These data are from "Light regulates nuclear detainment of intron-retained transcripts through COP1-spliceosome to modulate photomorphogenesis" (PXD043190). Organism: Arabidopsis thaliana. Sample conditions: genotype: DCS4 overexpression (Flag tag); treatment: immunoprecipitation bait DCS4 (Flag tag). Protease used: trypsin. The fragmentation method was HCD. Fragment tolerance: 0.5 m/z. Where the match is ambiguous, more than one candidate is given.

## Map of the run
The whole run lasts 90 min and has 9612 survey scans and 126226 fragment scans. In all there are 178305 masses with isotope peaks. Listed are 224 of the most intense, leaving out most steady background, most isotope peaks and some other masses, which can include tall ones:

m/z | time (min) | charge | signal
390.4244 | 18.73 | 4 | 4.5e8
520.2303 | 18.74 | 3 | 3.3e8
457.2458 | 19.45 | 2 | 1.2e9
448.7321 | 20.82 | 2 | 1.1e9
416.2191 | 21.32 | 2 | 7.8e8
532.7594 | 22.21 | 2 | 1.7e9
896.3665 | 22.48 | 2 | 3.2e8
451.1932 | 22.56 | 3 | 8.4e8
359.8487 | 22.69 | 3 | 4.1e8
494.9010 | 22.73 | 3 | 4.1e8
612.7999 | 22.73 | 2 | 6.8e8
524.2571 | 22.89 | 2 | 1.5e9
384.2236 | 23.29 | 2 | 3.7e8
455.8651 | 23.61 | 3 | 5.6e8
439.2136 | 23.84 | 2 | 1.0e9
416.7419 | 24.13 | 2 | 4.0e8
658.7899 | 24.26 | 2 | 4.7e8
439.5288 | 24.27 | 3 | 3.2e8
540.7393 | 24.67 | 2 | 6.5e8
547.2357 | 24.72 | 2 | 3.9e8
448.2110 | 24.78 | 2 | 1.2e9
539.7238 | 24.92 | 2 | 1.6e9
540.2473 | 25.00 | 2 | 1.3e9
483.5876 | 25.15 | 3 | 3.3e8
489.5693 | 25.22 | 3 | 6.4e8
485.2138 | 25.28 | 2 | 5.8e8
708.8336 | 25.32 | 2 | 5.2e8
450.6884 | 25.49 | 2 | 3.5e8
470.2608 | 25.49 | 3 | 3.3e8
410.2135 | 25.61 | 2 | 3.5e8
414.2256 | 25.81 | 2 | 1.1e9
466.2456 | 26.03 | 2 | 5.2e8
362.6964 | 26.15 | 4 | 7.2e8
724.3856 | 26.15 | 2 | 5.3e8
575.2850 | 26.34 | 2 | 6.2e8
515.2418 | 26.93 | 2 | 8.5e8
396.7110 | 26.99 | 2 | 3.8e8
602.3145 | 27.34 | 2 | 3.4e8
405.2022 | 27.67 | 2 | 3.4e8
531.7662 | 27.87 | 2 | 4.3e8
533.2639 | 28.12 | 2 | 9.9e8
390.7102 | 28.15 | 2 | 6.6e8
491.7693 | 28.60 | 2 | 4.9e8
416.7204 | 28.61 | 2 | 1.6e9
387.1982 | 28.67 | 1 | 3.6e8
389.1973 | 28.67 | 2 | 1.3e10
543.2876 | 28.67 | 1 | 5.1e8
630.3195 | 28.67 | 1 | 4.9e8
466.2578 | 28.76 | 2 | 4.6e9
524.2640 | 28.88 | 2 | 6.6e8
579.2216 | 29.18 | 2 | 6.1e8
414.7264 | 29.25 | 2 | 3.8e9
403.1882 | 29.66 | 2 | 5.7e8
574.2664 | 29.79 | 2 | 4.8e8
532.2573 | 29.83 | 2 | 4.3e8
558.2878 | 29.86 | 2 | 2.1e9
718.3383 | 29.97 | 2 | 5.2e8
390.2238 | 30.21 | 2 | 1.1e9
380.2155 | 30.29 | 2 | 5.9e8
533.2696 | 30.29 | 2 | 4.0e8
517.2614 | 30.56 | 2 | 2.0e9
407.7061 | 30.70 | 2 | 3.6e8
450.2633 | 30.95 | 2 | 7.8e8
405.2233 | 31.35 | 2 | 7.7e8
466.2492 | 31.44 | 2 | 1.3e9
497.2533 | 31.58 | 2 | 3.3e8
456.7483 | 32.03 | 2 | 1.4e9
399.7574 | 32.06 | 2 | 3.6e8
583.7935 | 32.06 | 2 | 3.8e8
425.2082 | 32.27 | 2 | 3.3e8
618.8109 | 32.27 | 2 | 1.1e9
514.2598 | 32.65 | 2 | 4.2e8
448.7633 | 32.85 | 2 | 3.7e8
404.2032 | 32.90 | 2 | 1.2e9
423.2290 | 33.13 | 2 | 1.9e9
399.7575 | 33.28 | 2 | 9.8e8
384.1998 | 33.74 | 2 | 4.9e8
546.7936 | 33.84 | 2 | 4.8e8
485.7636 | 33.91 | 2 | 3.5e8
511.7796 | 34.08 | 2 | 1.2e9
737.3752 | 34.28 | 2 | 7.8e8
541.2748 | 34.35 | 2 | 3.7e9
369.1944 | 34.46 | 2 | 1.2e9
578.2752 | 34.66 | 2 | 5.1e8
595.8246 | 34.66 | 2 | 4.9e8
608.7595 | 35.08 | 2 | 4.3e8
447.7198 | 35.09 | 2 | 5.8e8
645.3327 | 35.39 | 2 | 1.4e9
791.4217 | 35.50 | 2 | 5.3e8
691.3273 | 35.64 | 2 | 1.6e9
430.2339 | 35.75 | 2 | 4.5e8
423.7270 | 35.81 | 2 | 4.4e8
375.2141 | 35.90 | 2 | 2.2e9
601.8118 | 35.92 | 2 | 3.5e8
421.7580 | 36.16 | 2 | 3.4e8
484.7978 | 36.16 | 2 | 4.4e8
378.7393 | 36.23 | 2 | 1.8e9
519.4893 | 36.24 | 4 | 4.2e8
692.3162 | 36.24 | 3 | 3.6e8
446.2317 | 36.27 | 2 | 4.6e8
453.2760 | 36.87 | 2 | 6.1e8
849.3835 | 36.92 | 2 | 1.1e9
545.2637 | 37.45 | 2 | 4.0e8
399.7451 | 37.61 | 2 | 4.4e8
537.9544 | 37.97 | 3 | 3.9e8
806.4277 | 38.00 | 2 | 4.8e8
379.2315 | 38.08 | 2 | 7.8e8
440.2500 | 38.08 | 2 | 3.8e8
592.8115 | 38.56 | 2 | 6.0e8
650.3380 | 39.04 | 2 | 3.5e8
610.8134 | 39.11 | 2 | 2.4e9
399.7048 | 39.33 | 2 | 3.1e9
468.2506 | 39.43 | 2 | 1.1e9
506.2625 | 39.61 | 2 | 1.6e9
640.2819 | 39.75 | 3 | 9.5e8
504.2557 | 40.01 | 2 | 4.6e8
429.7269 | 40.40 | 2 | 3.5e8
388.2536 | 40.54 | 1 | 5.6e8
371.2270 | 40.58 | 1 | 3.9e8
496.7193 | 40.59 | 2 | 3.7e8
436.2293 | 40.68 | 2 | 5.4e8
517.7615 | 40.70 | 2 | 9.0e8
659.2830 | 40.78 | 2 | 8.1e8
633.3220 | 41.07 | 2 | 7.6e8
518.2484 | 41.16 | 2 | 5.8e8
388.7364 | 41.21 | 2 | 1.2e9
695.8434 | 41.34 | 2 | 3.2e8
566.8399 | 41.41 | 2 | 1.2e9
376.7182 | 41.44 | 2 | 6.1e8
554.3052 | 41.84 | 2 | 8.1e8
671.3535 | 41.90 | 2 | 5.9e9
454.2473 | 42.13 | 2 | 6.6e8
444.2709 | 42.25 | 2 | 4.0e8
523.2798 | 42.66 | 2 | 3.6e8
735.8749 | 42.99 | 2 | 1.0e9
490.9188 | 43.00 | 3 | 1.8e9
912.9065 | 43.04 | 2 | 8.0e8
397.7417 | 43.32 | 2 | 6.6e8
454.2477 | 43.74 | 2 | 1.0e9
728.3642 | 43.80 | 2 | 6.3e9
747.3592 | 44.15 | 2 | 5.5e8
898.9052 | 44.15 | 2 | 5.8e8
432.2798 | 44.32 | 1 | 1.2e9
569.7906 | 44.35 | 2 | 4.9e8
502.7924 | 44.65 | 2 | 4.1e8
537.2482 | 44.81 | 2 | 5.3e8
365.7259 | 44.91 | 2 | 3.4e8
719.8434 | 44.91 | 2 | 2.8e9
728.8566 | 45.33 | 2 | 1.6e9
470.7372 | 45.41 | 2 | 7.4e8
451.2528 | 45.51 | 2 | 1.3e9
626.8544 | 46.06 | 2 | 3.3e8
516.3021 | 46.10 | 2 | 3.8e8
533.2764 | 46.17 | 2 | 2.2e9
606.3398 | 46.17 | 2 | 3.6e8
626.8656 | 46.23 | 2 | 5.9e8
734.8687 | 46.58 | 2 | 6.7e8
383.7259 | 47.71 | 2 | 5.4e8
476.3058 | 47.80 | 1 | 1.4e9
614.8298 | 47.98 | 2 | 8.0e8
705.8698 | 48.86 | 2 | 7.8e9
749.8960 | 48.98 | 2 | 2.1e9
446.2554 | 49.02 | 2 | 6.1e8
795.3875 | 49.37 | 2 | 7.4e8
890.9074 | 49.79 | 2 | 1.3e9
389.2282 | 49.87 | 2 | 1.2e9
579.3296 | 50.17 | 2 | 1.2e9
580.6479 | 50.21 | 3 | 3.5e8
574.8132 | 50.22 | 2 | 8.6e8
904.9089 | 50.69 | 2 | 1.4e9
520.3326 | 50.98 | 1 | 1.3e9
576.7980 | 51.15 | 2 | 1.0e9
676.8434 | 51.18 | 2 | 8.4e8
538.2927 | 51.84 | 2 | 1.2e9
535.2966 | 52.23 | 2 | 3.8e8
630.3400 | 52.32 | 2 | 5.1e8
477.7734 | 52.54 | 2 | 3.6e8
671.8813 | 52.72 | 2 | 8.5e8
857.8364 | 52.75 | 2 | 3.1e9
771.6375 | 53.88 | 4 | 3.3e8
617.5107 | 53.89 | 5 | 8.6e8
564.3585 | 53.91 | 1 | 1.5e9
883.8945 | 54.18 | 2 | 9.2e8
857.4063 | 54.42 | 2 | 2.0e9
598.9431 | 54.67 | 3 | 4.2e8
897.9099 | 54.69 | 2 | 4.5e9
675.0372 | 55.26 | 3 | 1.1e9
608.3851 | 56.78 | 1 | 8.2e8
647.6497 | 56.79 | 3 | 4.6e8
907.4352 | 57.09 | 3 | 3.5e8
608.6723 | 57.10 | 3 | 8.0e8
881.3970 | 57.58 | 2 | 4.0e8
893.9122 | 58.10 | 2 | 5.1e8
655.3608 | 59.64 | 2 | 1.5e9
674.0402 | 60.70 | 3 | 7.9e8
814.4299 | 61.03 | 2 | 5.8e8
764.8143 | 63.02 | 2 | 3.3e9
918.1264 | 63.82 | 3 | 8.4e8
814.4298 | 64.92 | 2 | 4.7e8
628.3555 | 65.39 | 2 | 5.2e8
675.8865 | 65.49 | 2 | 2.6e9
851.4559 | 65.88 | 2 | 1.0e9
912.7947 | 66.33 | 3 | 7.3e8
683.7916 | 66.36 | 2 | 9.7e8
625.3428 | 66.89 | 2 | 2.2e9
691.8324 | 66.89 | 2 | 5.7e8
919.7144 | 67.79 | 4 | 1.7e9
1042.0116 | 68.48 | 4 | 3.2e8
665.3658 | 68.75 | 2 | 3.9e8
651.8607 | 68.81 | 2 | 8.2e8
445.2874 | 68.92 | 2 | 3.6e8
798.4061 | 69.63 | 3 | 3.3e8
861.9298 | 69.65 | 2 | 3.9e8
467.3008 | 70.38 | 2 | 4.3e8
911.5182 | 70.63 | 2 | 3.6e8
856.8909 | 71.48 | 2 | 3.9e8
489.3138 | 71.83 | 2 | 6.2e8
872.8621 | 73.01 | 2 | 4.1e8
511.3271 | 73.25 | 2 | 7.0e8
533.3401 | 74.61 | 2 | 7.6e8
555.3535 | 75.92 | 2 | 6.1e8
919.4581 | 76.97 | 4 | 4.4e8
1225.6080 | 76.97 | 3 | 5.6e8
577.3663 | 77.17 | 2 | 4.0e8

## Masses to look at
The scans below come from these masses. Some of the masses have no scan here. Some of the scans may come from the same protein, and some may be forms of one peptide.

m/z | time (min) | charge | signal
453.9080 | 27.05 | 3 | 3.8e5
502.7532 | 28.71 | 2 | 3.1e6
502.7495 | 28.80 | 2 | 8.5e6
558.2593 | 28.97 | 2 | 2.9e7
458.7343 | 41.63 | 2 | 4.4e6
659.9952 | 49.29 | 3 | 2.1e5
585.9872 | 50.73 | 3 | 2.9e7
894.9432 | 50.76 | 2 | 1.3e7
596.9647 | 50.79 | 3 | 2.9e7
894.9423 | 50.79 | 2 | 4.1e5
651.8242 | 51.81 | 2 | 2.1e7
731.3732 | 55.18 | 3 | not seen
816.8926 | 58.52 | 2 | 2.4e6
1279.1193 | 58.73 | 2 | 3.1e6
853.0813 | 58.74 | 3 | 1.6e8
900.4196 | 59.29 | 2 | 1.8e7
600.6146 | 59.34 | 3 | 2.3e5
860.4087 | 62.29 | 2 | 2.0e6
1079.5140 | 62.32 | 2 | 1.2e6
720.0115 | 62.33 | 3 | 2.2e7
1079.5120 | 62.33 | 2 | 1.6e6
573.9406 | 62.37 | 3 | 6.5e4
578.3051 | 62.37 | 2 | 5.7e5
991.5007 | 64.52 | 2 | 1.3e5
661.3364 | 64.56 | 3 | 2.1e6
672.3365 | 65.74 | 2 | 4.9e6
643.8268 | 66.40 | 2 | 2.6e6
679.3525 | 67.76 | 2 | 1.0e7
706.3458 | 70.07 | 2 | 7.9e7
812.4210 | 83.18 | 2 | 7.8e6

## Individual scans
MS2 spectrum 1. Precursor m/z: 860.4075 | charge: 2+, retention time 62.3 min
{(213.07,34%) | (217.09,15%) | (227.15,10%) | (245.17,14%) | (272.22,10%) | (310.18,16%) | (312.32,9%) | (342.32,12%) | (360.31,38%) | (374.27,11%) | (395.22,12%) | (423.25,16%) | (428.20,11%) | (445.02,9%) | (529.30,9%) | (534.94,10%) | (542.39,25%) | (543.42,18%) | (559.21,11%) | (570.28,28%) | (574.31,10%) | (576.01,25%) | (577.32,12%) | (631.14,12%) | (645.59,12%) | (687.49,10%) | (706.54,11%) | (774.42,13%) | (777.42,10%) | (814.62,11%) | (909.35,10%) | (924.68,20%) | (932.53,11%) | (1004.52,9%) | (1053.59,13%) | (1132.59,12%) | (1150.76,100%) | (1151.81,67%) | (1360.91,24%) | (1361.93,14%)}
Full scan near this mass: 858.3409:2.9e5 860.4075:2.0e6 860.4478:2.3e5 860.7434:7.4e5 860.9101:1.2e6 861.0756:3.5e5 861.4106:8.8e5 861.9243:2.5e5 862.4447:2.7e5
Assignment: FPDPIPEFAEAETEK (confidence 99%)
Interpreted peaks: 217.09 a2+, 227.15 b2-H2O+, 245.17 b2+, 342.32 b3-H2O+, 360.31 b3+, 542.39 a5+, 570.28 b5+, 576.01 y10++, 577.32 y5+, 706.54 y6+, 777.42 y7+, 924.68 y8+, 1053.59 y9+, 1132.59 y10-H2O+, 1150.76 y10+, 1151.81 y10+ 13C, 1360.91 y12+, 1361.93 y12+ 13C

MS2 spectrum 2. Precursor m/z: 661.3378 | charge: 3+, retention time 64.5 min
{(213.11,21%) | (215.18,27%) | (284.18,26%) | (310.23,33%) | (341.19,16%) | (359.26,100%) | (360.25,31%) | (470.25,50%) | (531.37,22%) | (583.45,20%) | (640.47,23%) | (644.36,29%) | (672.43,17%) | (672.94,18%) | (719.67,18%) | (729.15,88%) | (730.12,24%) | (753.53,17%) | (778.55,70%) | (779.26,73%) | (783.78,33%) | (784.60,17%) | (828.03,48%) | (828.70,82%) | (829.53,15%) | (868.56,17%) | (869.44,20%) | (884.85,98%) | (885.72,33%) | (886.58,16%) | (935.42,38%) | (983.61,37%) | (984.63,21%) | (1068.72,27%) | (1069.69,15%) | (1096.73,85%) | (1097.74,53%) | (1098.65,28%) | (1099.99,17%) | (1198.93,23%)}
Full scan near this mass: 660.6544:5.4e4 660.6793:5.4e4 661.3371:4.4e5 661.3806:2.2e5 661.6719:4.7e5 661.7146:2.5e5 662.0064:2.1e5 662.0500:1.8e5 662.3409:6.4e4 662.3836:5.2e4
Assignment: IVSDRNPSNLPWGELGID (confidence 90%)
Interpreted peaks: 213.11 b2+, 783.78 b14++, 868.56 b16++, 869.44 b8+, 935.42 y17++, 983.61 b9+, 984.63 b9+ 13C, 1096.73 b10+, 1097.74 b10+ 13C

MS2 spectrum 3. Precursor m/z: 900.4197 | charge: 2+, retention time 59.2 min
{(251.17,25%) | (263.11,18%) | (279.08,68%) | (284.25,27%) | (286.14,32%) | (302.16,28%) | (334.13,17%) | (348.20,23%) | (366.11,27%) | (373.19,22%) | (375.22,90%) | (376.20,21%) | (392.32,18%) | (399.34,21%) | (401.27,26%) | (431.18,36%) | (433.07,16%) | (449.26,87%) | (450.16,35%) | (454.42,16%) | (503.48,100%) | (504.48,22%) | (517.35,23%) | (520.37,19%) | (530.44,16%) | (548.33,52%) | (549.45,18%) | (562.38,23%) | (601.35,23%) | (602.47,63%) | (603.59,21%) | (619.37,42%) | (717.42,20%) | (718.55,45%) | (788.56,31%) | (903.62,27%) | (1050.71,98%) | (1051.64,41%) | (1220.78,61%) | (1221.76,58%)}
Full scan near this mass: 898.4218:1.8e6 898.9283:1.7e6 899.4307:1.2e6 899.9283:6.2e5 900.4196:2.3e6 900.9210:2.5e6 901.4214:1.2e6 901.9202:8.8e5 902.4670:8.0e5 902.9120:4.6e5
Assignment: YDSTLGIFDADVKPSGD (confidence 99%)
Interpreted peaks: 251.17 a2+, 279.08 b2+, 348.20 b3-H2O+, 366.11 b3+, 375.22 y4+, 376.20 y4+ 13C, 449.26 b4-H2O+, 450.16 b4-H2O+ 13C, 503.48 y5+, 504.48 y5+ 13C, 562.38 b5-H2O+, 602.47 y6+, 603.59 y6+ 13C, 619.37 b6-H2O+, 717.42 y7+, 788.56 y8+, 903.62 y9+, 1050.71 y10+, 1051.64 y10+ 13C, 1220.78 y12+, 1221.76 y12+ 13C

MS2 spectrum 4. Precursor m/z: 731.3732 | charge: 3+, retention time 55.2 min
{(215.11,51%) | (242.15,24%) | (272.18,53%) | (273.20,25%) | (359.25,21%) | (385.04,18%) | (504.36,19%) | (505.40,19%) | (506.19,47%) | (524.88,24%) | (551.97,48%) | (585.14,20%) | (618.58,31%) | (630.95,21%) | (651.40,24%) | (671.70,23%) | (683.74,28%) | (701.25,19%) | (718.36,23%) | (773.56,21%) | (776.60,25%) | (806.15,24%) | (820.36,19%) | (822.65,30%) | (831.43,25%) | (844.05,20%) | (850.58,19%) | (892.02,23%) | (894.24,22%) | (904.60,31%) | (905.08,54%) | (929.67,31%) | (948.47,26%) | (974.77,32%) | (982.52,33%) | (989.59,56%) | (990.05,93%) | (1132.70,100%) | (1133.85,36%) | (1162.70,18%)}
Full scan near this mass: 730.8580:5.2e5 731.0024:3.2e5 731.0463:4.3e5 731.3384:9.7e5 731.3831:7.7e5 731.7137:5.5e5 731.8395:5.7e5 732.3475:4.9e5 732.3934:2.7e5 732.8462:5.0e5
Assignment: TLGIFDADVKPSGDSALSVDGK (confidence 99%)
Interpreted peaks: 215.11 b2+, 272.18 b3+, 504.36 a5+, 618.58 y6+, 630.95 y13++, 651.40 b13++, 718.36 b7+, 773.56 y16++, 776.60 y8+, 904.60 y18++, 948.47 y10+, 989.59 y20++, 1132.70 y12+, 1133.85 y12+ 13C

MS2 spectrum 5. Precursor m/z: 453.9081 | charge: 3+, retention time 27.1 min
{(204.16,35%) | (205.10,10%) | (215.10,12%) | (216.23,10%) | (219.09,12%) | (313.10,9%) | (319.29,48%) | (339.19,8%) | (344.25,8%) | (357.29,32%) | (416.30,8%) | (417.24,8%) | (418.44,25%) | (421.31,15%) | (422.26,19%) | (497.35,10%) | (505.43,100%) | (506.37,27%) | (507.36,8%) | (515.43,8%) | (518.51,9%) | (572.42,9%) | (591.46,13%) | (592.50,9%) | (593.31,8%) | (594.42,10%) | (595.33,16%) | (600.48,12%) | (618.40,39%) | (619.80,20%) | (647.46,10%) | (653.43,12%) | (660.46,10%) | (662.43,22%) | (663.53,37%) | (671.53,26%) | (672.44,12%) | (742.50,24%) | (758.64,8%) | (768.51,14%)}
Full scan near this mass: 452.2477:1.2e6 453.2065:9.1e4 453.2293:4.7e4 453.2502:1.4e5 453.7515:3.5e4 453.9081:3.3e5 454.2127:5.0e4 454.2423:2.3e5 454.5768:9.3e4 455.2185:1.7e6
Assignment: VKPSGDSALSVDGK (confidence 99%)
Interpreted peaks: 204.16 y2+, 319.29 y3+, 418.44 y4+, 505.43 y5+, 506.37 y5+ 13C, 518.51 y11++, 600.48 y6-H2O+, 618.40 y6+, 671.53 b7+, 672.44 b7+ 13C, 742.50 b8+

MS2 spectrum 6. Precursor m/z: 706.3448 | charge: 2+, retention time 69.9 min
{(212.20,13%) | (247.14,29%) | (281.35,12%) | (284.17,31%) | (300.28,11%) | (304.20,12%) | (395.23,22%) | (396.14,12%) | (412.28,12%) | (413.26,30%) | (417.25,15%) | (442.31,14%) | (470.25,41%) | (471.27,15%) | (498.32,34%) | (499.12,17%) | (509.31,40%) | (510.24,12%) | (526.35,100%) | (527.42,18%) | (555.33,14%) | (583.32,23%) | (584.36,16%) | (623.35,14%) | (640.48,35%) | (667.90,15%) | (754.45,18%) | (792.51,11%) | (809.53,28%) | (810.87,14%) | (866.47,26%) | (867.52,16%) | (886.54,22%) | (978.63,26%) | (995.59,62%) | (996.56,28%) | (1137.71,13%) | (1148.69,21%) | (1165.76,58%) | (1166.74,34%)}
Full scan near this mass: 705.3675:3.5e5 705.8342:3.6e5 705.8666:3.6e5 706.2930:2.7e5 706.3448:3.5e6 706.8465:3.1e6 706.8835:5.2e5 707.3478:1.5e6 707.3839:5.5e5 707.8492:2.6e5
Assignment: NPSNLPWGELGID (confidence 99%)
Interpreted peaks: 212.20 b2+, 247.14 y2+, 281.35 b3-H2O+, 304.20 y3+, 395.23 b4-H2O+, 413.26 b4+, 417.25 y4+, 498.32 a5+, 509.31 b5-NH3+, 510.24 b5-NH3+ 13C, 526.35 b5+, 527.42 b5+ 13C, 623.35 b6+, 792.51 b7-NH3+, 809.53 b7+, 866.47 b8+, 867.52 b8+ 13C, 886.54 y8+, 978.63 b9-NH3+, 995.59 b9+, 996.56 b9+ 13C, 1148.69 b11-NH3+, 1165.76 b11+, 1166.74 b11+ 13C

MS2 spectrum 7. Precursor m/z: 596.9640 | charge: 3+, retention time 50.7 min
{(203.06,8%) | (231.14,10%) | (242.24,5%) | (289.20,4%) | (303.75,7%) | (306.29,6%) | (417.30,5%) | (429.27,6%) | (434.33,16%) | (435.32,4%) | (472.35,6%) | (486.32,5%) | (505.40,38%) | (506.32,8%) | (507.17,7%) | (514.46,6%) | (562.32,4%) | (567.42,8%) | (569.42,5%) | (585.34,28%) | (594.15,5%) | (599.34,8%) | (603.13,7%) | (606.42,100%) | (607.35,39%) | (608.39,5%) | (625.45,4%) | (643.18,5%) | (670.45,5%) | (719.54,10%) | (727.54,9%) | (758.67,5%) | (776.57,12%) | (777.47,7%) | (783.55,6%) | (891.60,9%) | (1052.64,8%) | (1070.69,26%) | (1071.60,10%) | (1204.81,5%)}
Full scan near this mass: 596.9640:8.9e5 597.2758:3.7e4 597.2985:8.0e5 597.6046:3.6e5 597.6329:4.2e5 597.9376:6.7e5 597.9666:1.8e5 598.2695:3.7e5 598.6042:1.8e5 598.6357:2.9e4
Assignment: DDLKLPTDDGLTAQMR (confidence 99%)
Interpreted peaks: 231.14 b2+, 289.20 y2-NH3+, 303.75 y5++, 306.29 y2+, 417.30 y3-NH3+, 434.33 y3+, 435.32 y3+ 13C, 472.35 b4+, 505.40 y4+, 506.32 y4+ 13C, 567.42 b5-H2O+, 585.34 b5+, 603.13 y11++, 606.42 y5+, 607.35 y5+ 13C, 643.18 b12++, 719.54 y6+, 776.57 y7+, 777.47 y7+ 13C, 783.55 b7+, 891.60 y8+, 1052.64 b10-H2O+, 1070.69 b10+, 1071.60 b10+ 13C, 1204.81 y11+

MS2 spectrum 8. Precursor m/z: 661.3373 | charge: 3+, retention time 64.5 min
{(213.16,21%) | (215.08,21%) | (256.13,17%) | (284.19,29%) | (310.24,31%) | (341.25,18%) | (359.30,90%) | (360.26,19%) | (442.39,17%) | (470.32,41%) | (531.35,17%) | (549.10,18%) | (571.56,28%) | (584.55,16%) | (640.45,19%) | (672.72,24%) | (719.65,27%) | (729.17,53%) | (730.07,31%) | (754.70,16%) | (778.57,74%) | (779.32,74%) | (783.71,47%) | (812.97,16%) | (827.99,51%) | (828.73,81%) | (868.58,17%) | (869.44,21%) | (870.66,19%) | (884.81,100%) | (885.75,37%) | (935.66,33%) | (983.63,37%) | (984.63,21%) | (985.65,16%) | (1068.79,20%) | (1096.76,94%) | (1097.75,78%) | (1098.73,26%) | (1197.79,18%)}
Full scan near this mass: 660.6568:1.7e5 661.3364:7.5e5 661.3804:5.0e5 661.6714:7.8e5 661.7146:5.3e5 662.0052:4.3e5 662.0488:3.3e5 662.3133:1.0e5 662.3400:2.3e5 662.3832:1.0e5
Same precursor as scan 2 and at about the same time. The peaks in common include that scan's b2+, b8+, b9+, b10+ and b14++.
Assignment: IVSDRNPSNLPWGELGID (confidence 85%)
Interpreted peaks: 213.16 b2+, 549.10 b10++, 571.56 b5+, 783.71 b14++, 868.58 b16++ or y8-H2O+, 869.44 b8+, 983.63 b9+, 984.63 b9+ 13C, 1096.76 b10+, 1097.75 b10+ 13C

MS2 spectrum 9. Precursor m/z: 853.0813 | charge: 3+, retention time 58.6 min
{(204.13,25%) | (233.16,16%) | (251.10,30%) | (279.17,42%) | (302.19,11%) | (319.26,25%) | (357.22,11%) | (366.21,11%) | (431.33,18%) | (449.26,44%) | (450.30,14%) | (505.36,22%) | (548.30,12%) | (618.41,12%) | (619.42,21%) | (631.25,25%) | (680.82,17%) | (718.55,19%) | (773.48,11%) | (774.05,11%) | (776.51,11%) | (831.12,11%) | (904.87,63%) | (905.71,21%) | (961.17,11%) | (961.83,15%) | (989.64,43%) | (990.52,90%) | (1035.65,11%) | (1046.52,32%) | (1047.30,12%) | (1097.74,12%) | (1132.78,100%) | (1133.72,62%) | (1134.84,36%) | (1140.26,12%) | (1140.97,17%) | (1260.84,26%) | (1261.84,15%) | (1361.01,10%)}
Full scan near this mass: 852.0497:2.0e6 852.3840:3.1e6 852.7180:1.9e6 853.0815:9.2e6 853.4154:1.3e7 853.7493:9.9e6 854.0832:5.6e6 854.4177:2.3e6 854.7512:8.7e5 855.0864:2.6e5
Compared with scan 4, the neutral mass is about 365.12 Da heavier. Recurring here: scan 4's y6+, y8+, y12+, y13++, y16++, y18++ and y20++.
Assignment: YDSTLGIFDADVKPSGDSALSVDGK (confidence 99%)
Interpreted peaks: 204.13 y2+, 251.10 a2+, 279.17 b2+, 302.19 y3-NH3+, 319.26 y3+, 366.21 b3+, 449.26 b4-H2O+ or b8++, 505.36 y5+, 618.41 y6+, 619.42 b6-H2O+, 631.25 y13++, 680.82 y14++, 773.48 y16++, 776.51 y8+, 831.12 y17++, 904.87 y18++, 961.17 y19++, 989.64 y20++, 1035.65 y11+, 1046.52 y21++, 1132.78 y12+, 1133.72 y12+ 13C, 1140.26 y23++, 1260.84 y13+, 1261.84 y13+ 13C

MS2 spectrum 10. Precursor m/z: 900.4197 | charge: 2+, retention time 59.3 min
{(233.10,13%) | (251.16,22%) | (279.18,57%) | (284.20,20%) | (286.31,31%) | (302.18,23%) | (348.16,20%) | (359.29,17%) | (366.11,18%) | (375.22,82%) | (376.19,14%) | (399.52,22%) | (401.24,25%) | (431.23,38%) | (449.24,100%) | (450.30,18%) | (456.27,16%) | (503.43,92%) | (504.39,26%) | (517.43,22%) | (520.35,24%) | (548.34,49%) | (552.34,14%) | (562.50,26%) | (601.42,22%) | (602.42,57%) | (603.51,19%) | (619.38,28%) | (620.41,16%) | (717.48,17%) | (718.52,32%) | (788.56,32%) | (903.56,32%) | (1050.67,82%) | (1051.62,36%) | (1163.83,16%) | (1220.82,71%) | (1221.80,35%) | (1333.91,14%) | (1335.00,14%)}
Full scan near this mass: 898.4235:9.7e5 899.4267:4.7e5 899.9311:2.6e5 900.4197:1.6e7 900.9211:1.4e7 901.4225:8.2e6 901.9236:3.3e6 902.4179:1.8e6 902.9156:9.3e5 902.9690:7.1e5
Same precursor as scan 3 and at about the same time. Shared peaks include scan 3's y4+, y5+, y6+, y7+, y8+, y9+, y10+ and y12+.
Assignment: YDSTLGIFDADVKPSGD (confidence 99%)
Interpreted peaks: 251.16 a2+, 279.18 b2+, 348.16 b3-H2O+, 375.22 y4+, 376.19 y4+ 13C, 449.24 b4-H2O+, 450.30 b4-H2O+ 13C, 503.43 y5+, 504.39 y5+ 13C, 552.34 a5+, 562.50 b5-H2O+, 602.42 y6+, 603.51 y6+ 13C, 619.38 b6-H2O+, 717.48 y7+, 788.56 y8+, 903.56 y9+, 1050.67 y10+, 1051.62 y10+ 13C, 1163.83 y11+, 1220.82 y12+, 1221.80 y12+ 13C, 1333.91 y13+, 1335.00 y13+ 13C

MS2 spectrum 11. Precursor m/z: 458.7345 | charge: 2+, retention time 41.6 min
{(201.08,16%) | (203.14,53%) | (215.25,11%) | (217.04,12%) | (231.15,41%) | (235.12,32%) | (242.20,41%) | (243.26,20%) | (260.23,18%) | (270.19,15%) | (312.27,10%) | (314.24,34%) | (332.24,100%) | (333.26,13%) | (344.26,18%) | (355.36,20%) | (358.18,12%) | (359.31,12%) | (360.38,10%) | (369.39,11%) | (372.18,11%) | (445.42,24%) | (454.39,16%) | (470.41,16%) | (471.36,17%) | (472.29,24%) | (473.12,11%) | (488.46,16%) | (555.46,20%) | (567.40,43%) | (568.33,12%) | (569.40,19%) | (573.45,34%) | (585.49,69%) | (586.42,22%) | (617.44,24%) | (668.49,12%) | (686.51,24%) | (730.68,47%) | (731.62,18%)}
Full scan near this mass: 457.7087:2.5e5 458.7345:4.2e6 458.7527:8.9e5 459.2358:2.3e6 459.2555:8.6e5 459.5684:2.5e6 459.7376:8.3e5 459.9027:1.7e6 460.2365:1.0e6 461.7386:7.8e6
Compared with scan 7, this peptide measures about 872.42 Da lighter. Recurring here: that scan's b2+, b4+ and b5+. Shifted by that mass: scan 7's y11+ to 332.24 (y3+ here).
Assignment: DDLKLPTD (confidence 99%)
Interpreted peaks: 203.14 a2+, 231.15 b2+, 235.12 y2+, 314.24 y3-H2O+, 332.24 y3+, 344.26 b3+, 445.42 y4+, 454.39 b4-H2O+, 472.29 b4+, 555.46 y5-H2O+, 567.40 b5-H2O+, 568.33 b5-H2O+ 13C, 573.45 y5+, 585.49 b5+, 586.42 b5+ 13C, 668.49 y6-H2O+, 686.51 y6+

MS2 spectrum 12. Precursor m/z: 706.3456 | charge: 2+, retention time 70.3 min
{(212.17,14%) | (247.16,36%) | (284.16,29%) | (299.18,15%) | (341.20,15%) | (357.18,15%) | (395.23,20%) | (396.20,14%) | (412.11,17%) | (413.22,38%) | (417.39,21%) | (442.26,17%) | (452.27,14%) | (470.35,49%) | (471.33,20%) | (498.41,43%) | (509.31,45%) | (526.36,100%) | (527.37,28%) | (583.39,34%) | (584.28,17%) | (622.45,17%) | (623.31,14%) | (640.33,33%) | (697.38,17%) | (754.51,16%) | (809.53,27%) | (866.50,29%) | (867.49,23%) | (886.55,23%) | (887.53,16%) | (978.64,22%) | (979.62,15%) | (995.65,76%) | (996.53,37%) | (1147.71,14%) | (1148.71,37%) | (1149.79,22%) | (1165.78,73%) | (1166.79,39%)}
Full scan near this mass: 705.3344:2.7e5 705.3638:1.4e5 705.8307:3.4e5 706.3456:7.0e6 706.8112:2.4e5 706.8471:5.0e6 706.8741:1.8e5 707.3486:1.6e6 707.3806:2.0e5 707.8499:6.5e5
The same precursor as scan 6 and at about the same time. The peaks in common include that scan's b5+, b7+, b8+, b9+, b11+, y2+, y4+ and y8+.
Assignment: NPSNLPWGELGID (confidence 99%)
Interpreted peaks: 212.17 b2+, 247.16 y2+, 299.18 b3+, 395.23 b4-H2O+, 413.22 b4+, 417.39 y4+, 498.41 a5+, 509.31 b5-NH3+, 526.36 b5+, 527.37 b5+ 13C, 697.38 precursor-H2O++, 809.53 b7+, 866.50 b8+, 886.55 y8+, 887.53 y8+ 13C, 995.65 b9+, 996.53 b9+ 13C, 1147.71 b11-H2O+, 1165.78 b11+, 1166.79 b11+ 13C

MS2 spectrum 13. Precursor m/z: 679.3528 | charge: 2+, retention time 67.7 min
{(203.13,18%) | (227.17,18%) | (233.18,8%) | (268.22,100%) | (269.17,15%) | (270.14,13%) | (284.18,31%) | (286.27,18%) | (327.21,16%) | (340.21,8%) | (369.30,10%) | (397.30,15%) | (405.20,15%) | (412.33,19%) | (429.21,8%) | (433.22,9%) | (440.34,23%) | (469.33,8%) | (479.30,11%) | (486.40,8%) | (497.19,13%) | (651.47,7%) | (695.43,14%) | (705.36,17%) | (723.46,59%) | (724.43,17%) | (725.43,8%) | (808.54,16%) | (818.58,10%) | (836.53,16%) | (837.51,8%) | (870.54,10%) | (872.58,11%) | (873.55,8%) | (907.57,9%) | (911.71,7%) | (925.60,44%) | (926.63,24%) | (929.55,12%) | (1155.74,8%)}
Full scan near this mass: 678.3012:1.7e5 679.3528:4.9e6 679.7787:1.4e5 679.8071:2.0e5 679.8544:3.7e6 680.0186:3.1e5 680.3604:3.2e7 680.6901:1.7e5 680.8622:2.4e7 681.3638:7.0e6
Assignment: ATLFPGDGIGPEIA (confidence 85%)
Interpreted peaks: 203.13 y2+, 268.22 b3-H2O+, 286.27 b3+, 405.20 a4+, 429.21 y4+, 433.22 b4+, 486.40 y5+, 872.58 b9+, 907.57 y10-H2O+, 911.71 b10-H2O+, 925.60 y10+, 926.63 y10+ 13C, 929.55 b10+, 1155.74 b12+

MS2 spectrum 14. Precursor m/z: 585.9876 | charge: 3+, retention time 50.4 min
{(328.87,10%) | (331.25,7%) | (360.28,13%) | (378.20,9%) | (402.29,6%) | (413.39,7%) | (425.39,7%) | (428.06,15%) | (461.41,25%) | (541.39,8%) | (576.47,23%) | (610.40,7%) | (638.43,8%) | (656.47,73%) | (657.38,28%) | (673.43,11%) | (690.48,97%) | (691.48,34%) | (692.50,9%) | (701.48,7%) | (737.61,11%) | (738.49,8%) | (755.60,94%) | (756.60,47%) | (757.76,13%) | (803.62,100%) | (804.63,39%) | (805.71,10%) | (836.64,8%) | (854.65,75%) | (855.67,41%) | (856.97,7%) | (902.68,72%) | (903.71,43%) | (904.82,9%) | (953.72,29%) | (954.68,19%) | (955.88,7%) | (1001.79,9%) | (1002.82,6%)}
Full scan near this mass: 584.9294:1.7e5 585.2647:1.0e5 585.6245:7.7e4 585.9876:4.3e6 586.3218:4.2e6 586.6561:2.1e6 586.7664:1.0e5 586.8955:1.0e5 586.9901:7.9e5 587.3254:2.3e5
Assignment: KDSPLDVVVINDTGGVK (confidence 99%)
Interpreted peaks: 328.87 b6++, 331.25 b3+, 360.28 y4+, 402.29 y8++, 428.06 b8++, 461.41 y5+, 541.39 b5+, 576.47 y6+, 638.43 b6-H2O+, 656.47 b6+, 657.38 b6+ 13C, 673.43 y7-NH3+, 690.48 y7+, 691.48 y7+ 13C, 737.61 b7-H2O+, 755.60 b7+, 756.60 b7+ 13C, 803.62 y8+, 804.63 y8+ 13C, 836.64 b8-H2O+, 854.65 b8+, 855.67 b8+ 13C, 902.68 y9+, 903.71 y9+ 13C, 953.72 b9+, 954.68 b9+ 13C, 1001.79 y10+, 1002.82 y10+ 13C

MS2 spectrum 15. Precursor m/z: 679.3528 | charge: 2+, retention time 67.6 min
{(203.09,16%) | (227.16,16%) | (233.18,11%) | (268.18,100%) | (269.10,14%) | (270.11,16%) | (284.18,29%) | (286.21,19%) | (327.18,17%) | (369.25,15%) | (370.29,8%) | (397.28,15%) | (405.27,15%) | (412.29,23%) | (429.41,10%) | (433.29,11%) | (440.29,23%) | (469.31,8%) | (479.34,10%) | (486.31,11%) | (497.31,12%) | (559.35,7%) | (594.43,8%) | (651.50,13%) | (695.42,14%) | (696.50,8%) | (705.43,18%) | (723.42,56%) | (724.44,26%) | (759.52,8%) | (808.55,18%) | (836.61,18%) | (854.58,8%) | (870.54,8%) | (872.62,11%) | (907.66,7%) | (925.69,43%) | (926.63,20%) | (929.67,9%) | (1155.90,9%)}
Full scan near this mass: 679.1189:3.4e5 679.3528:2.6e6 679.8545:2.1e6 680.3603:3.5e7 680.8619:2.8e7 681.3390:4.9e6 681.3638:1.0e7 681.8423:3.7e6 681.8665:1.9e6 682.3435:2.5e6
The same precursor as scan 13 and at about the same time. The peaks in common include scan 13's b3+, b4+, b9+, y2+, y4+, y5+ and y10+.
Assignment: ATLFPGDGIGPEIA (confidence 90%)
Interpreted peaks: 203.09 y2+, 268.18 b3-H2O+, 286.21 b3+, 405.27 a4+, 412.29 y4-NH3+, 429.41 y4+, 433.29 b4+, 469.31 y5-NH3+, 486.31 y5+, 559.35 a6+, 759.52 b8+, 872.62 b9+, 907.66 y10-H2O+, 925.69 y10+, 926.63 y10+ 13C

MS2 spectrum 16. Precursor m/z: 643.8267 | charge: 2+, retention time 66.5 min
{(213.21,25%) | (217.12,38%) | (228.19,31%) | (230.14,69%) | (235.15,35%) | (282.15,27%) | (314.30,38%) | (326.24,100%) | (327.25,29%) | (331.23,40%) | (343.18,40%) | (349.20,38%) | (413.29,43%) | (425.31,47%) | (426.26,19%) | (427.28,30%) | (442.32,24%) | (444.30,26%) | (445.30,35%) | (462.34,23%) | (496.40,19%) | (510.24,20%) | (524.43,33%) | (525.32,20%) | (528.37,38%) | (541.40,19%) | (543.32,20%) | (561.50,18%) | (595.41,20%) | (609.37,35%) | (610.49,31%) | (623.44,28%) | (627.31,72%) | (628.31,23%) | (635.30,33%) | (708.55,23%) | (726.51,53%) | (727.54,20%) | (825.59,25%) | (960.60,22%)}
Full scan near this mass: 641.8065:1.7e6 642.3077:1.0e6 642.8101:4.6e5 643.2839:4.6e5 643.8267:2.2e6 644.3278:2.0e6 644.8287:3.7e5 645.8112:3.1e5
Assignment: DSPLDVVVINDT (confidence 99%)
Interpreted peaks: 235.15 y2+, 282.15 b3-H2O+, 349.20 y3+, 413.29 b4+, 444.30 y4-H2O+, 462.34 y4+, 510.24 b5-H2O+, 528.37 b5+, 543.32 y5-H2O+, 561.50 y5+, 609.37 b6-H2O+, 627.31 b6+, 628.31 b6+ 13C, 635.30 precursor-H2O++, 708.55 b7-H2O+, 726.51 b7+, 727.54 b7+ 13C, 825.59 b8+

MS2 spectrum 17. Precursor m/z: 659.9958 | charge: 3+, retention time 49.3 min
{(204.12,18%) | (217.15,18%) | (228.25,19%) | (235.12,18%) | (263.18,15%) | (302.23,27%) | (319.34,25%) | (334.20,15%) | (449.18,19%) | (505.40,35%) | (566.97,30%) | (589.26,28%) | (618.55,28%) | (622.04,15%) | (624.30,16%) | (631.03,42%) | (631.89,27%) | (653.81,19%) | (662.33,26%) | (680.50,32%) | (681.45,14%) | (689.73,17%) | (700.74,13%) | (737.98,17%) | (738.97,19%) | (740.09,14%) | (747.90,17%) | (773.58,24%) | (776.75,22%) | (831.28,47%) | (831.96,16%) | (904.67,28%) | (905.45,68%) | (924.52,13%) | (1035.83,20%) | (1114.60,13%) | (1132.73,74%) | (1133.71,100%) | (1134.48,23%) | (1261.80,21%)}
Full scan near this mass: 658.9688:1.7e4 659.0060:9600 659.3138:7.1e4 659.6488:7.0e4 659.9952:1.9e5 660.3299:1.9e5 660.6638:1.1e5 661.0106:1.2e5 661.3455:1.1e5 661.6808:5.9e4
Relative to scan 4, this peptide measures about 214.13 Da lighter. Shared peaks include scan 4's y6+, y12+, y13++, y16++ and y18++.
Assignment: GIFDADVKPSGDSALSVDGK (confidence 99%)
Interpreted peaks: 302.23 y3-NH3+, 319.34 y3+, 505.40 y5+, 566.97 y12++, 618.55 y6+, 622.04 y13-H2O++, 631.03 y13++, 680.50 y14++, 773.58 y16++, 831.28 y17++, 904.67 y18++, 1132.73 y12+

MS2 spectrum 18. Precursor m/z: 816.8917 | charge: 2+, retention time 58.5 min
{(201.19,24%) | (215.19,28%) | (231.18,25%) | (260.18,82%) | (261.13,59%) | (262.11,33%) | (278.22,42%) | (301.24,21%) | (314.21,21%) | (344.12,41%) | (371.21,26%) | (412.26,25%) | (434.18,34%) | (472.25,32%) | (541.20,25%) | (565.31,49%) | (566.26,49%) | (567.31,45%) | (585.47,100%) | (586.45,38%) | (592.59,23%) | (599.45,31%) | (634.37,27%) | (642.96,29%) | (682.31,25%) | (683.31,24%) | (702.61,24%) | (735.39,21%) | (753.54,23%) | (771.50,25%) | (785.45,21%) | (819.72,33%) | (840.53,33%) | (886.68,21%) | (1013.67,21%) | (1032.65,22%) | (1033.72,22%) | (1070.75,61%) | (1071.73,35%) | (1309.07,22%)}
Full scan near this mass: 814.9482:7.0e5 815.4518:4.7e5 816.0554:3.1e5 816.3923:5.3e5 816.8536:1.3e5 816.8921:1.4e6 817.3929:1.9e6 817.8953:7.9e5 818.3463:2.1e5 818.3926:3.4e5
Relative to scan 7, this peptide measures about 156.10 Da lighter. Recurring here: that scan's b2+, b4+, b5+, b10+ and b12++. Moved by the same mass: scan 7's y3+ to 278.22 (y2+ here), y8+ to 735.39 (y7+ here).
Assignment: DDLKLPTDDGLTAQM (confidence 99%)
Interpreted peaks: 231.18 b2+, 260.18 y2-H2O+, 278.22 y2+, 344.12 b3+, 472.25 b4+, 585.47 b5+, 586.45 b5+ 13C, 592.59 b11++, 642.96 b12++, 682.31 b6+, 735.39 y7+, 1013.67 b9+, 1070.75 b10+, 1071.73 b10+ 13C

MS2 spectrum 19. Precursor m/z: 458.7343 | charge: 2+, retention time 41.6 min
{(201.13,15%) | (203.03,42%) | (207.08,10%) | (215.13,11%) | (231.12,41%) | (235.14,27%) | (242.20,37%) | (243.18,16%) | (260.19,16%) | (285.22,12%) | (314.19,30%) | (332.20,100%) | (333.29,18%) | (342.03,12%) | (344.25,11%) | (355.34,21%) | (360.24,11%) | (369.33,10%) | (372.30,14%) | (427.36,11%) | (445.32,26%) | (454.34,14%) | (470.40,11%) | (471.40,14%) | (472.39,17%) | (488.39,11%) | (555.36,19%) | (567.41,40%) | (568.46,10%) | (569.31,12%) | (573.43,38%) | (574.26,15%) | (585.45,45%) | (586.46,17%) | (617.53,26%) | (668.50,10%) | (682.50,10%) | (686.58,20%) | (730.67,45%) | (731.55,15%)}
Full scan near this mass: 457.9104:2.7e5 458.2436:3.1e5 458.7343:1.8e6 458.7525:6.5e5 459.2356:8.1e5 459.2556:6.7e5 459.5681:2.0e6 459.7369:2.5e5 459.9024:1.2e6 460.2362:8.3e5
The same precursor as scan 11 and at about the same time. Shared peaks include that scan's b3+, b4+, b5+, y2+, y3+, y4+, y5+ and y6+.
Assignment: DDLKLPTD (confidence 99%)
Interpreted peaks: 203.03 a2+, 231.12 b2+, 235.14 y2+, 314.19 y3-H2O+, 332.20 y3+, 344.25 b3+, 445.32 y4+, 454.34 b4-H2O+, 472.39 b4+, 555.36 y5-H2O+, 567.41 b5-H2O+, 568.46 b5-H2O+ 13C, 573.43 y5+, 574.26 y5+ 13C, 585.45 b5+, 586.46 b5+ 13C, 668.50 y6-H2O+, 682.50 b6+, 686.58 y6+

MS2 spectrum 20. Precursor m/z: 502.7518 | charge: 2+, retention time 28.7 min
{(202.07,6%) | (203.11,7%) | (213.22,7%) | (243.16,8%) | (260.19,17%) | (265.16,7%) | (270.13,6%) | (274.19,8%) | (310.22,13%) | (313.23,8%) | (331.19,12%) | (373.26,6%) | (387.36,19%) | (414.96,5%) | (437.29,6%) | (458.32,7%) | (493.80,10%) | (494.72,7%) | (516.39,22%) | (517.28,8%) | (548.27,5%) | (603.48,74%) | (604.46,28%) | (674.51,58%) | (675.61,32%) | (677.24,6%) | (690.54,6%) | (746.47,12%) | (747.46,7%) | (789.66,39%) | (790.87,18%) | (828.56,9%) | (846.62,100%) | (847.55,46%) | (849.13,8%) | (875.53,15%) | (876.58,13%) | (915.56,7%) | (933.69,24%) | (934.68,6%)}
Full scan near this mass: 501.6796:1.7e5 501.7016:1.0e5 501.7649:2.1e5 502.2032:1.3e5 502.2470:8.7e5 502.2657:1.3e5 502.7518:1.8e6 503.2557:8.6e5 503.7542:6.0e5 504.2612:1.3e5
Assignment: ASGDASELVR (confidence 99%)
Interpreted peaks: 274.19 y2+, 313.23 b4-H2O+, 331.19 b4+, 387.36 y3+, 414.96 y8-H2O++, 458.32 y9-H2O++, 493.80 precursor-H2O++, 516.39 y4+, 517.28 y4+ 13C, 603.48 y5+, 604.46 y5+ 13C, 674.51 y6+, 675.61 y6+ 13C, 789.66 y7+, 828.56 y8-H2O+, 846.62 y8+, 847.55 y8+ 13C, 915.56 y9-H2O+, 933.69 y9+, 934.68 y9+ 13C

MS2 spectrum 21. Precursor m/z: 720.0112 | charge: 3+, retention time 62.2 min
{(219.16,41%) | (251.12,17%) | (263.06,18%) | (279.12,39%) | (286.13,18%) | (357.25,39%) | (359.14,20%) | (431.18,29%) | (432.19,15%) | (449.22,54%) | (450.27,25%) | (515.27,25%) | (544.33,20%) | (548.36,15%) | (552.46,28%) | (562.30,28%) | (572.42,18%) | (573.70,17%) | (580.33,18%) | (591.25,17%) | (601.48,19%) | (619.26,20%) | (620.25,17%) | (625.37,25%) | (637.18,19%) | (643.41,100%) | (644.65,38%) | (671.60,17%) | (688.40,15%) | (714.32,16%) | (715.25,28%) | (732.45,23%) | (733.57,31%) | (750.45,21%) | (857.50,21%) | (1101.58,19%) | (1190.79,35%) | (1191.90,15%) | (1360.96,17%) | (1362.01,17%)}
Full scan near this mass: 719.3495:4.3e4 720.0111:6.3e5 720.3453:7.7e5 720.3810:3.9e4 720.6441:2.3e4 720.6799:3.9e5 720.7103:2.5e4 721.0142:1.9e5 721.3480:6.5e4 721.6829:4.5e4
Against scan 9, the neutral mass is about 399.21 Da lighter. Shared peaks include scan 9's b2+. Moved by the same mass, divided by the ion's charge: that scan's y6+ to 219.16 (y2+ here), y12+ to 733.57 (y8+ here), y13++ to 431.18 (y9++ here), y16++ to 573.70 (y12++ here).
Assignment: YDSTLGIFDADVKPSGDSALS (confidence 90%)
Interpreted peaks: 219.16 y2+, 251.12 a2+, 279.12 b2+, 359.14 y4-H2O+, 431.18 y9++, 449.22 b4-H2O+ or b8++, 562.30 b5-H2O+, 573.70 y12++, 580.33 b5+, 619.26 b6-H2O+, 637.18 b6+, 714.32 precursor-H2O+++, 715.25 y8-H2O+, 732.45 b7-H2O+, 733.57 y8+, 750.45 b7+

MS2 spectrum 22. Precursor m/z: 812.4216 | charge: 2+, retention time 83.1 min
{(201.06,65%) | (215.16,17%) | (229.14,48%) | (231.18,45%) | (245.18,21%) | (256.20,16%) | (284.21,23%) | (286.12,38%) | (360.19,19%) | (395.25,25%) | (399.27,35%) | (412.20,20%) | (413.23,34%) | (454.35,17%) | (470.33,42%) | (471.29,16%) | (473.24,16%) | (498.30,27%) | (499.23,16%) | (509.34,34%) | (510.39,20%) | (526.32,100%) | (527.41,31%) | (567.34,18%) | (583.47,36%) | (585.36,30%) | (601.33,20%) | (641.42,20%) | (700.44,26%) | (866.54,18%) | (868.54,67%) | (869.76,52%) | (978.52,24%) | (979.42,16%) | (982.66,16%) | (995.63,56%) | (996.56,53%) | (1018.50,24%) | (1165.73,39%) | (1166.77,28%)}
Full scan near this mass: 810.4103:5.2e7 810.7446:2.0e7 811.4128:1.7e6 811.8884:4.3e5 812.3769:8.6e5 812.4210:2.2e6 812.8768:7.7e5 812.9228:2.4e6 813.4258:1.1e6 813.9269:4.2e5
Relative to scan 12, this peptide measures about 212.15 Da heavier. Recurring here: that scan's b4+, b5+, b8+, b9+ and b11+.
Assignment: NPSNLPWGELGIDLV (confidence 90%)
Interpreted peaks: 231.18 y2+, 395.25 b4-H2O+, 413.23 b4+, 498.30 a5+ or y5-H2O+, 509.34 b5-NH3+, 526.32 b5+, 527.41 b5+ 13C, 866.54 b8+, 978.52 b9-NH3+, 979.42 b9-NH3+ 13C, 995.63 b9+, 1165.73 b11+, 1166.77 b11+ 13C

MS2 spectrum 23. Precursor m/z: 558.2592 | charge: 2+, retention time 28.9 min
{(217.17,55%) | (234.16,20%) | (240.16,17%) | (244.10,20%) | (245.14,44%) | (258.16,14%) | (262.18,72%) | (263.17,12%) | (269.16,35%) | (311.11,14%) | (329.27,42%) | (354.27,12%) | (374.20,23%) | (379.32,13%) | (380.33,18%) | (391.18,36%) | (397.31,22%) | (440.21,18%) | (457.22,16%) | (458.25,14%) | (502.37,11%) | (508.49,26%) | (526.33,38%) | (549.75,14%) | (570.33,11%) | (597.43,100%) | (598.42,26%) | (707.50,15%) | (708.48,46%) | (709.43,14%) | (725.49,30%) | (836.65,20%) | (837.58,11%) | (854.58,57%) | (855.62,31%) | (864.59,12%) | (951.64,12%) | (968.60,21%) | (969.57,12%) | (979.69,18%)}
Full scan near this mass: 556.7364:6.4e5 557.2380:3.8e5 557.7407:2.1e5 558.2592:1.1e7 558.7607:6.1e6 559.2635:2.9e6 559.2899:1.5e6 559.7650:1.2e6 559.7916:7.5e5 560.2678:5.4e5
Assignment: FNEQAEQIH (confidence 99%)
Interpreted peaks: 234.16 a2+, 244.10 b2-H2O+, 245.14 b2-NH3+, 262.18 b2+, 269.16 y2+, 374.20 b3-NH3+, 379.32 y3-H2O+, 380.33 y3-NH3+, 391.18 b3+, 397.31 y3+, 502.37 b4-NH3+, 526.33 y4+, 597.43 y5+, 598.42 y5+ 13C, 707.50 y6-H2O+, 725.49 y6+, 854.58 y7+, 855.62 y7+ 13C, 968.60 y8+, 969.57 y8+ 13C

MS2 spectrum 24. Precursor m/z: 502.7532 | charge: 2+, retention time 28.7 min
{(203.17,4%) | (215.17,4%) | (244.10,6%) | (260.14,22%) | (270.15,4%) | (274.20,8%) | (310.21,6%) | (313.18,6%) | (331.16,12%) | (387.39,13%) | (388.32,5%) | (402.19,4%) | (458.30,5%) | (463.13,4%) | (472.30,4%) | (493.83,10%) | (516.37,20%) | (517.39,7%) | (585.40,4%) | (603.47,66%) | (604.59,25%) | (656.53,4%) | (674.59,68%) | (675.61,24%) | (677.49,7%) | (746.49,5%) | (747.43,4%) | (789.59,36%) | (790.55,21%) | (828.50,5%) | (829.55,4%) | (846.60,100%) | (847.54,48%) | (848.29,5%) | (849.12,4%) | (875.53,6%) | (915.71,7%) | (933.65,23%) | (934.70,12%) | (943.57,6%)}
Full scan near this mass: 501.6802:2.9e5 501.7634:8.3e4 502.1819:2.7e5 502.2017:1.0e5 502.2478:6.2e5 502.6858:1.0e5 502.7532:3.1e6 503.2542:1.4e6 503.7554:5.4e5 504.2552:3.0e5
Same precursor as scan 20 and at about the same time. The peaks in common include scan 20's y2+, y3+, y4+, y5+, y6+, y7+, y8+ and y9+.
Assignment: ASGDASELVR (confidence 99%)
Interpreted peaks: 274.20 y2+, 313.18 b4-H2O+, 331.16 b4+, 387.39 y3+, 388.32 y3+ 13C, 402.19 b5+, 493.83 precursor-H2O++, 516.37 y4+, 517.39 y4+ 13C, 585.40 y5-H2O+, 603.47 y5+, 604.59 y5+ 13C, 656.53 y6-H2O+, 674.59 y6+, 675.61 y6+ 13C, 789.59 y7+, 790.55 y7+ 13C, 828.50 y8-H2O+, 846.60 y8+, 847.54 y8+ 13C, 915.71 y9-H2O+, 933.65 y9+, 934.70 y9+ 13C

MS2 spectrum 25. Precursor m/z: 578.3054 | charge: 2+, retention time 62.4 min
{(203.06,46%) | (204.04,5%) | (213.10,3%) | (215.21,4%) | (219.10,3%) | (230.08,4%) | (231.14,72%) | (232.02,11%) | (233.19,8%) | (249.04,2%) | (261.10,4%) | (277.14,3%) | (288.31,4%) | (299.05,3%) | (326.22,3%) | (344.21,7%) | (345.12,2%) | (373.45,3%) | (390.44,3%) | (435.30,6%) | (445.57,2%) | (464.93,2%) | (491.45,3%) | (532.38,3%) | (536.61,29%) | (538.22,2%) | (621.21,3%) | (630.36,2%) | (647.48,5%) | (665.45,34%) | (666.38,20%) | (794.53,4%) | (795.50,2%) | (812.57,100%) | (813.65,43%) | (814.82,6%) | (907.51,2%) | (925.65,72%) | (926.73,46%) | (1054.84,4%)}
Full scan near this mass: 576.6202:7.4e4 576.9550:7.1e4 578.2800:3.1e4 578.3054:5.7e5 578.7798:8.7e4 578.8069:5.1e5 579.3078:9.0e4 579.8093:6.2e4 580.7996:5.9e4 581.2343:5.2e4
Assignment: TEIFETFLR (confidence 99%)
Interpreted peaks: 203.06 a2+, 213.10 b2-H2O+, 231.14 b2+, 288.31 y2+, 326.22 b3-H2O+, 344.21 b3+, 435.30 y3+, 491.45 b4+, 536.61 y4+, 647.48 y5-H2O+, 665.45 y5+, 794.53 y6-H2O+, 812.57 y6+, 813.65 y6+ 13C, 907.51 y7-H2O+, 925.65 y7+, 926.73 y7+ 13C, 1054.84 y8+

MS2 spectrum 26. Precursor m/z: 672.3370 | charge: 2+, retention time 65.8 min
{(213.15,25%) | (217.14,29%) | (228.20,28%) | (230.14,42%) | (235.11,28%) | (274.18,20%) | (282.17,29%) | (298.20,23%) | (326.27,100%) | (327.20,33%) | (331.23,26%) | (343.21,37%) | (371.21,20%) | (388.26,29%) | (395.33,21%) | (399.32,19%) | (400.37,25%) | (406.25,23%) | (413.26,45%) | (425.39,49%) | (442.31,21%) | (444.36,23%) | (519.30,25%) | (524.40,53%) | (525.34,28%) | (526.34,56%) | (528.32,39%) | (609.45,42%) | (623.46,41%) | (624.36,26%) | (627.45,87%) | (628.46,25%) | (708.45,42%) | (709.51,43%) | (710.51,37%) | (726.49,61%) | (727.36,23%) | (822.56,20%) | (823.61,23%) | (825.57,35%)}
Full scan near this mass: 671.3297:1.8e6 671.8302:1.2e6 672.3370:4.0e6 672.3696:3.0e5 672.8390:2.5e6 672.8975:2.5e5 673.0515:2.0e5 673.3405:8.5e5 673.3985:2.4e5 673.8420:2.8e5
Relative to scan 16, this peptide measures about 57.02 Da heavier. The peaks in common include that scan's b4+, b5+, b6+, b7+ and b8+. Shifted by that mass: that scan's y3+ to 406.25 (y4+ here), y4+ to 519.30 (y5+ here).
Assignment: DSPLDVVVINDTG (confidence 99%)
Interpreted peaks: 274.18 y3-H2O+, 282.17 b3-H2O+, 388.26 y4-H2O+, 395.33 b4-H2O+, 406.25 y4+, 413.26 b4+, 519.30 y5+, 528.32 b5+, 627.45 b6+, 628.46 b6+ 13C, 708.45 b7-H2O+, 726.49 b7+, 727.36 b7+ 13C, 825.57 b8+

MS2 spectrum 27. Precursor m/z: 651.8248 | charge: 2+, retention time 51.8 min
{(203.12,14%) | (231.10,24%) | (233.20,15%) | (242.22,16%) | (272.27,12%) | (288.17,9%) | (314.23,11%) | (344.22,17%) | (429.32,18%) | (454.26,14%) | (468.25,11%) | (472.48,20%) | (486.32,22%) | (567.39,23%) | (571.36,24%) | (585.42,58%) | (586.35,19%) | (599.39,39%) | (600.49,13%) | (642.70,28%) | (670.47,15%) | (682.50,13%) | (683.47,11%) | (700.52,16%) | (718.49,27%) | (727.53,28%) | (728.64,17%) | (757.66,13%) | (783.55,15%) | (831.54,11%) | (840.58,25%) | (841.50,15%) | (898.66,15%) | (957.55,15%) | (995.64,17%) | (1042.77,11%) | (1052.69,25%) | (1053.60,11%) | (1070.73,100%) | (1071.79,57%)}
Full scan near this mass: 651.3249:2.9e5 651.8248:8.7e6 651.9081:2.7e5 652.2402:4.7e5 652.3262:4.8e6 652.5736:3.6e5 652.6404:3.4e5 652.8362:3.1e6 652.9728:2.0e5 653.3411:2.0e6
Compared with scan 18, this peptide measures about 330.13 Da lighter. Shared peaks include scan 18's b2+, b3+, b4+, b5+, b6+ and b10+.
Assignment: DDLKLPTDDGLT (confidence 99%)
Interpreted peaks: 203.12 a2+, 231.10 b2+, 233.20 y2+, 272.27 y3-H2O+, 344.22 b3+, 454.26 b4-H2O+, 472.48 b4+, 567.39 b5-H2O+, 585.42 b5+, 586.35 b5+ 13C, 682.50 b6+, 700.52 y7-H2O+, 718.49 y7+, 783.55 b7+, 831.54 y8+, 898.66 b8+, 995.64 b9-H2O+, 1052.69 b10-H2O+, 1070.73 b10+, 1071.79 b10+ 13C

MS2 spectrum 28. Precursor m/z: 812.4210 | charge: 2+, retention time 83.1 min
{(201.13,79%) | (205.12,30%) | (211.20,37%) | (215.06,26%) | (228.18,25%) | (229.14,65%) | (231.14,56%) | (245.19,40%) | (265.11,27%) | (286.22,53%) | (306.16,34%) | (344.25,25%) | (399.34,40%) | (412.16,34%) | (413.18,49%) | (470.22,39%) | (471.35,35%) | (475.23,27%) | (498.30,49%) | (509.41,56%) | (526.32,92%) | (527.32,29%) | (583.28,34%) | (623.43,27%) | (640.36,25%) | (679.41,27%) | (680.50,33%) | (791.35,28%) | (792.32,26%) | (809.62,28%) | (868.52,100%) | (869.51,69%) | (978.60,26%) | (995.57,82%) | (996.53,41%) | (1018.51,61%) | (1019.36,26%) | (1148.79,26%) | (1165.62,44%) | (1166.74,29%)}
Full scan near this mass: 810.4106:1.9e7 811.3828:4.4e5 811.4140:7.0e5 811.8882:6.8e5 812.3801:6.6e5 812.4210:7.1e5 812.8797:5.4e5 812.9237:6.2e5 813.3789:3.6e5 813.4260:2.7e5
The same precursor as scan 22 and at about the same time. The peaks in common include scan 22's b4+, b5+, b9+, b11+ and y2+.
Assignment: NPSNLPWGELGIDLV (confidence 99%)
Interpreted peaks: 231.14 y2+, 413.18 b4+, 498.30 a5+ or y5-H2O+, 526.32 b5+, 527.32 b5+ 13C, 623.43 b6+, 791.35 b7-H2O+, 809.62 b7+, 978.60 b9-NH3+, 995.57 b9+, 996.53 b9+ 13C, 1165.62 b11+, 1166.74 b11+ 13C

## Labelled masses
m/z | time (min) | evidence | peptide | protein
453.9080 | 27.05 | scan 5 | VKPSGDSALSVDGK | GAPA2
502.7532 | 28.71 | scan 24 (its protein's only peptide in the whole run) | ASGDASELVR | RIBF1 (or a close relative) (rests on one peptide)
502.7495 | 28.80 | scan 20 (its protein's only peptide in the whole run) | ASGDASELVR | RIBF1 (or a close relative) (rests on one peptide)
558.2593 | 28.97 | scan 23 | FNEQAEQIH | adenosine kinase (A0A7G2F5E9)
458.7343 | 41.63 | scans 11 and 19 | DDLKLPTD | ELF5A-2 (or a close relative)
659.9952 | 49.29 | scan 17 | GIFDADVKPSGDSALSVDGK | GAPA2
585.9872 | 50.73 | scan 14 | KDSPLDVVVINDTGGVK | GAPA2
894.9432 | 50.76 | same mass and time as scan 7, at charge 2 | DDLKLPTDDGLTAQMR | ELF5A-2
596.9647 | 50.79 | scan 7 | DDLKLPTDDGLTAQMR | ELF5A-2
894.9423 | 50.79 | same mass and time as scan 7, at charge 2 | DDLKLPTDDGLTAQMR | ELF5A-2
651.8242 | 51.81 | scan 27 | DDLKLPTDDGLT | ELF5A-2
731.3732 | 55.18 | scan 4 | TLGIFDADVKPSGDSALSVDGK | GAPA2
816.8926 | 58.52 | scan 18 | DDLKLPTDDGLTAQM | ELF5A-2
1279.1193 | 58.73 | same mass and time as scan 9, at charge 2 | YDSTLGIFDADVKPSGDSALSVDGK | GAPA2
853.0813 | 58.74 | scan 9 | YDSTLGIFDADVKPSGDSALSVDGK | GAPA2
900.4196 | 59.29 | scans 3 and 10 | YDSTLGIFDADVKPSGD | GAPA2
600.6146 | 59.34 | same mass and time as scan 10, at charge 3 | YDSTLGIFDADVKPSGD | GAPA2
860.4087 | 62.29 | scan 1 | FPDPIPEFAEAETEK | PRIN2
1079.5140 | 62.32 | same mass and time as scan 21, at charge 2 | YDSTLGIFDADVKPSGDSALS | GAPA2
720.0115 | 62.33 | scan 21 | YDSTLGIFDADVKPSGDSALS | GAPA2
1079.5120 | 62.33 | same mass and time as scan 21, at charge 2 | YDSTLGIFDADVKPSGDSALS | GAPA2
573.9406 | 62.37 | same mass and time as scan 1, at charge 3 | FPDPIPEFAEAETEK | PRIN2
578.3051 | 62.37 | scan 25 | TEIFETFLR | PRIN2
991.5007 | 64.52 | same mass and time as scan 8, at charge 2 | IVSDRNPSNLPWGELGID | GAPA2
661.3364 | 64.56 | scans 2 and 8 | IVSDRNPSNLPWGELGID | GAPA2
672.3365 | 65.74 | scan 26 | DSPLDVVVINDTG | GAPA2
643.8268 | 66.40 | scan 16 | DSPLDVVVINDT | GAPA2
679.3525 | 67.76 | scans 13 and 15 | ATLFPGDGIGPEIA | adenosine kinase (A0A7G2F5E9) (or a close relative)
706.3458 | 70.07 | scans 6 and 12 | NPSNLPWGELGID | GAPA2
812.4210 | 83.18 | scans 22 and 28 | NPSNLPWGELGIDLV | GAPA2

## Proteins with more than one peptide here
- Scans 1 and 25: 2 peptides of Protein PLASTID REDOX INSENSITIVE 2, chloroplastic (PRIN2, Q9XIK0). These scans cover residues 75-89 and 116-124 of its 179 residues.
- Scans 2, 3, 4, 5, 6, 8, 9, 10, 12, 14, 16, 17, 21, 22, 26 and 28: 12 peptides of Glyceraldehyde-3-phosphate dehydrogenase GAPA2, chloroplastic (GAPA2, Q9LPW0). These scans cover residues 87-103, 111-135 and 139-158 of its 399 residues.
- Scans 7, 11, 18, 19 and 27: 4 peptides of Eukaryotic translation initiation factor 5A-2 (ELF5A-2, Q93VP3). These scans cover residues 112-127 of its 159 residues. 1 of the peptides could also come from a close relative.
- Scans 13, 15 and 23: 2 peptides of adenosine kinase (AT9943_LOCUS18202, A0A7G2F5E9). These scans cover residues 46-59 and 328-336 of its 700 residues. 1 of the peptides could also come from a close relative.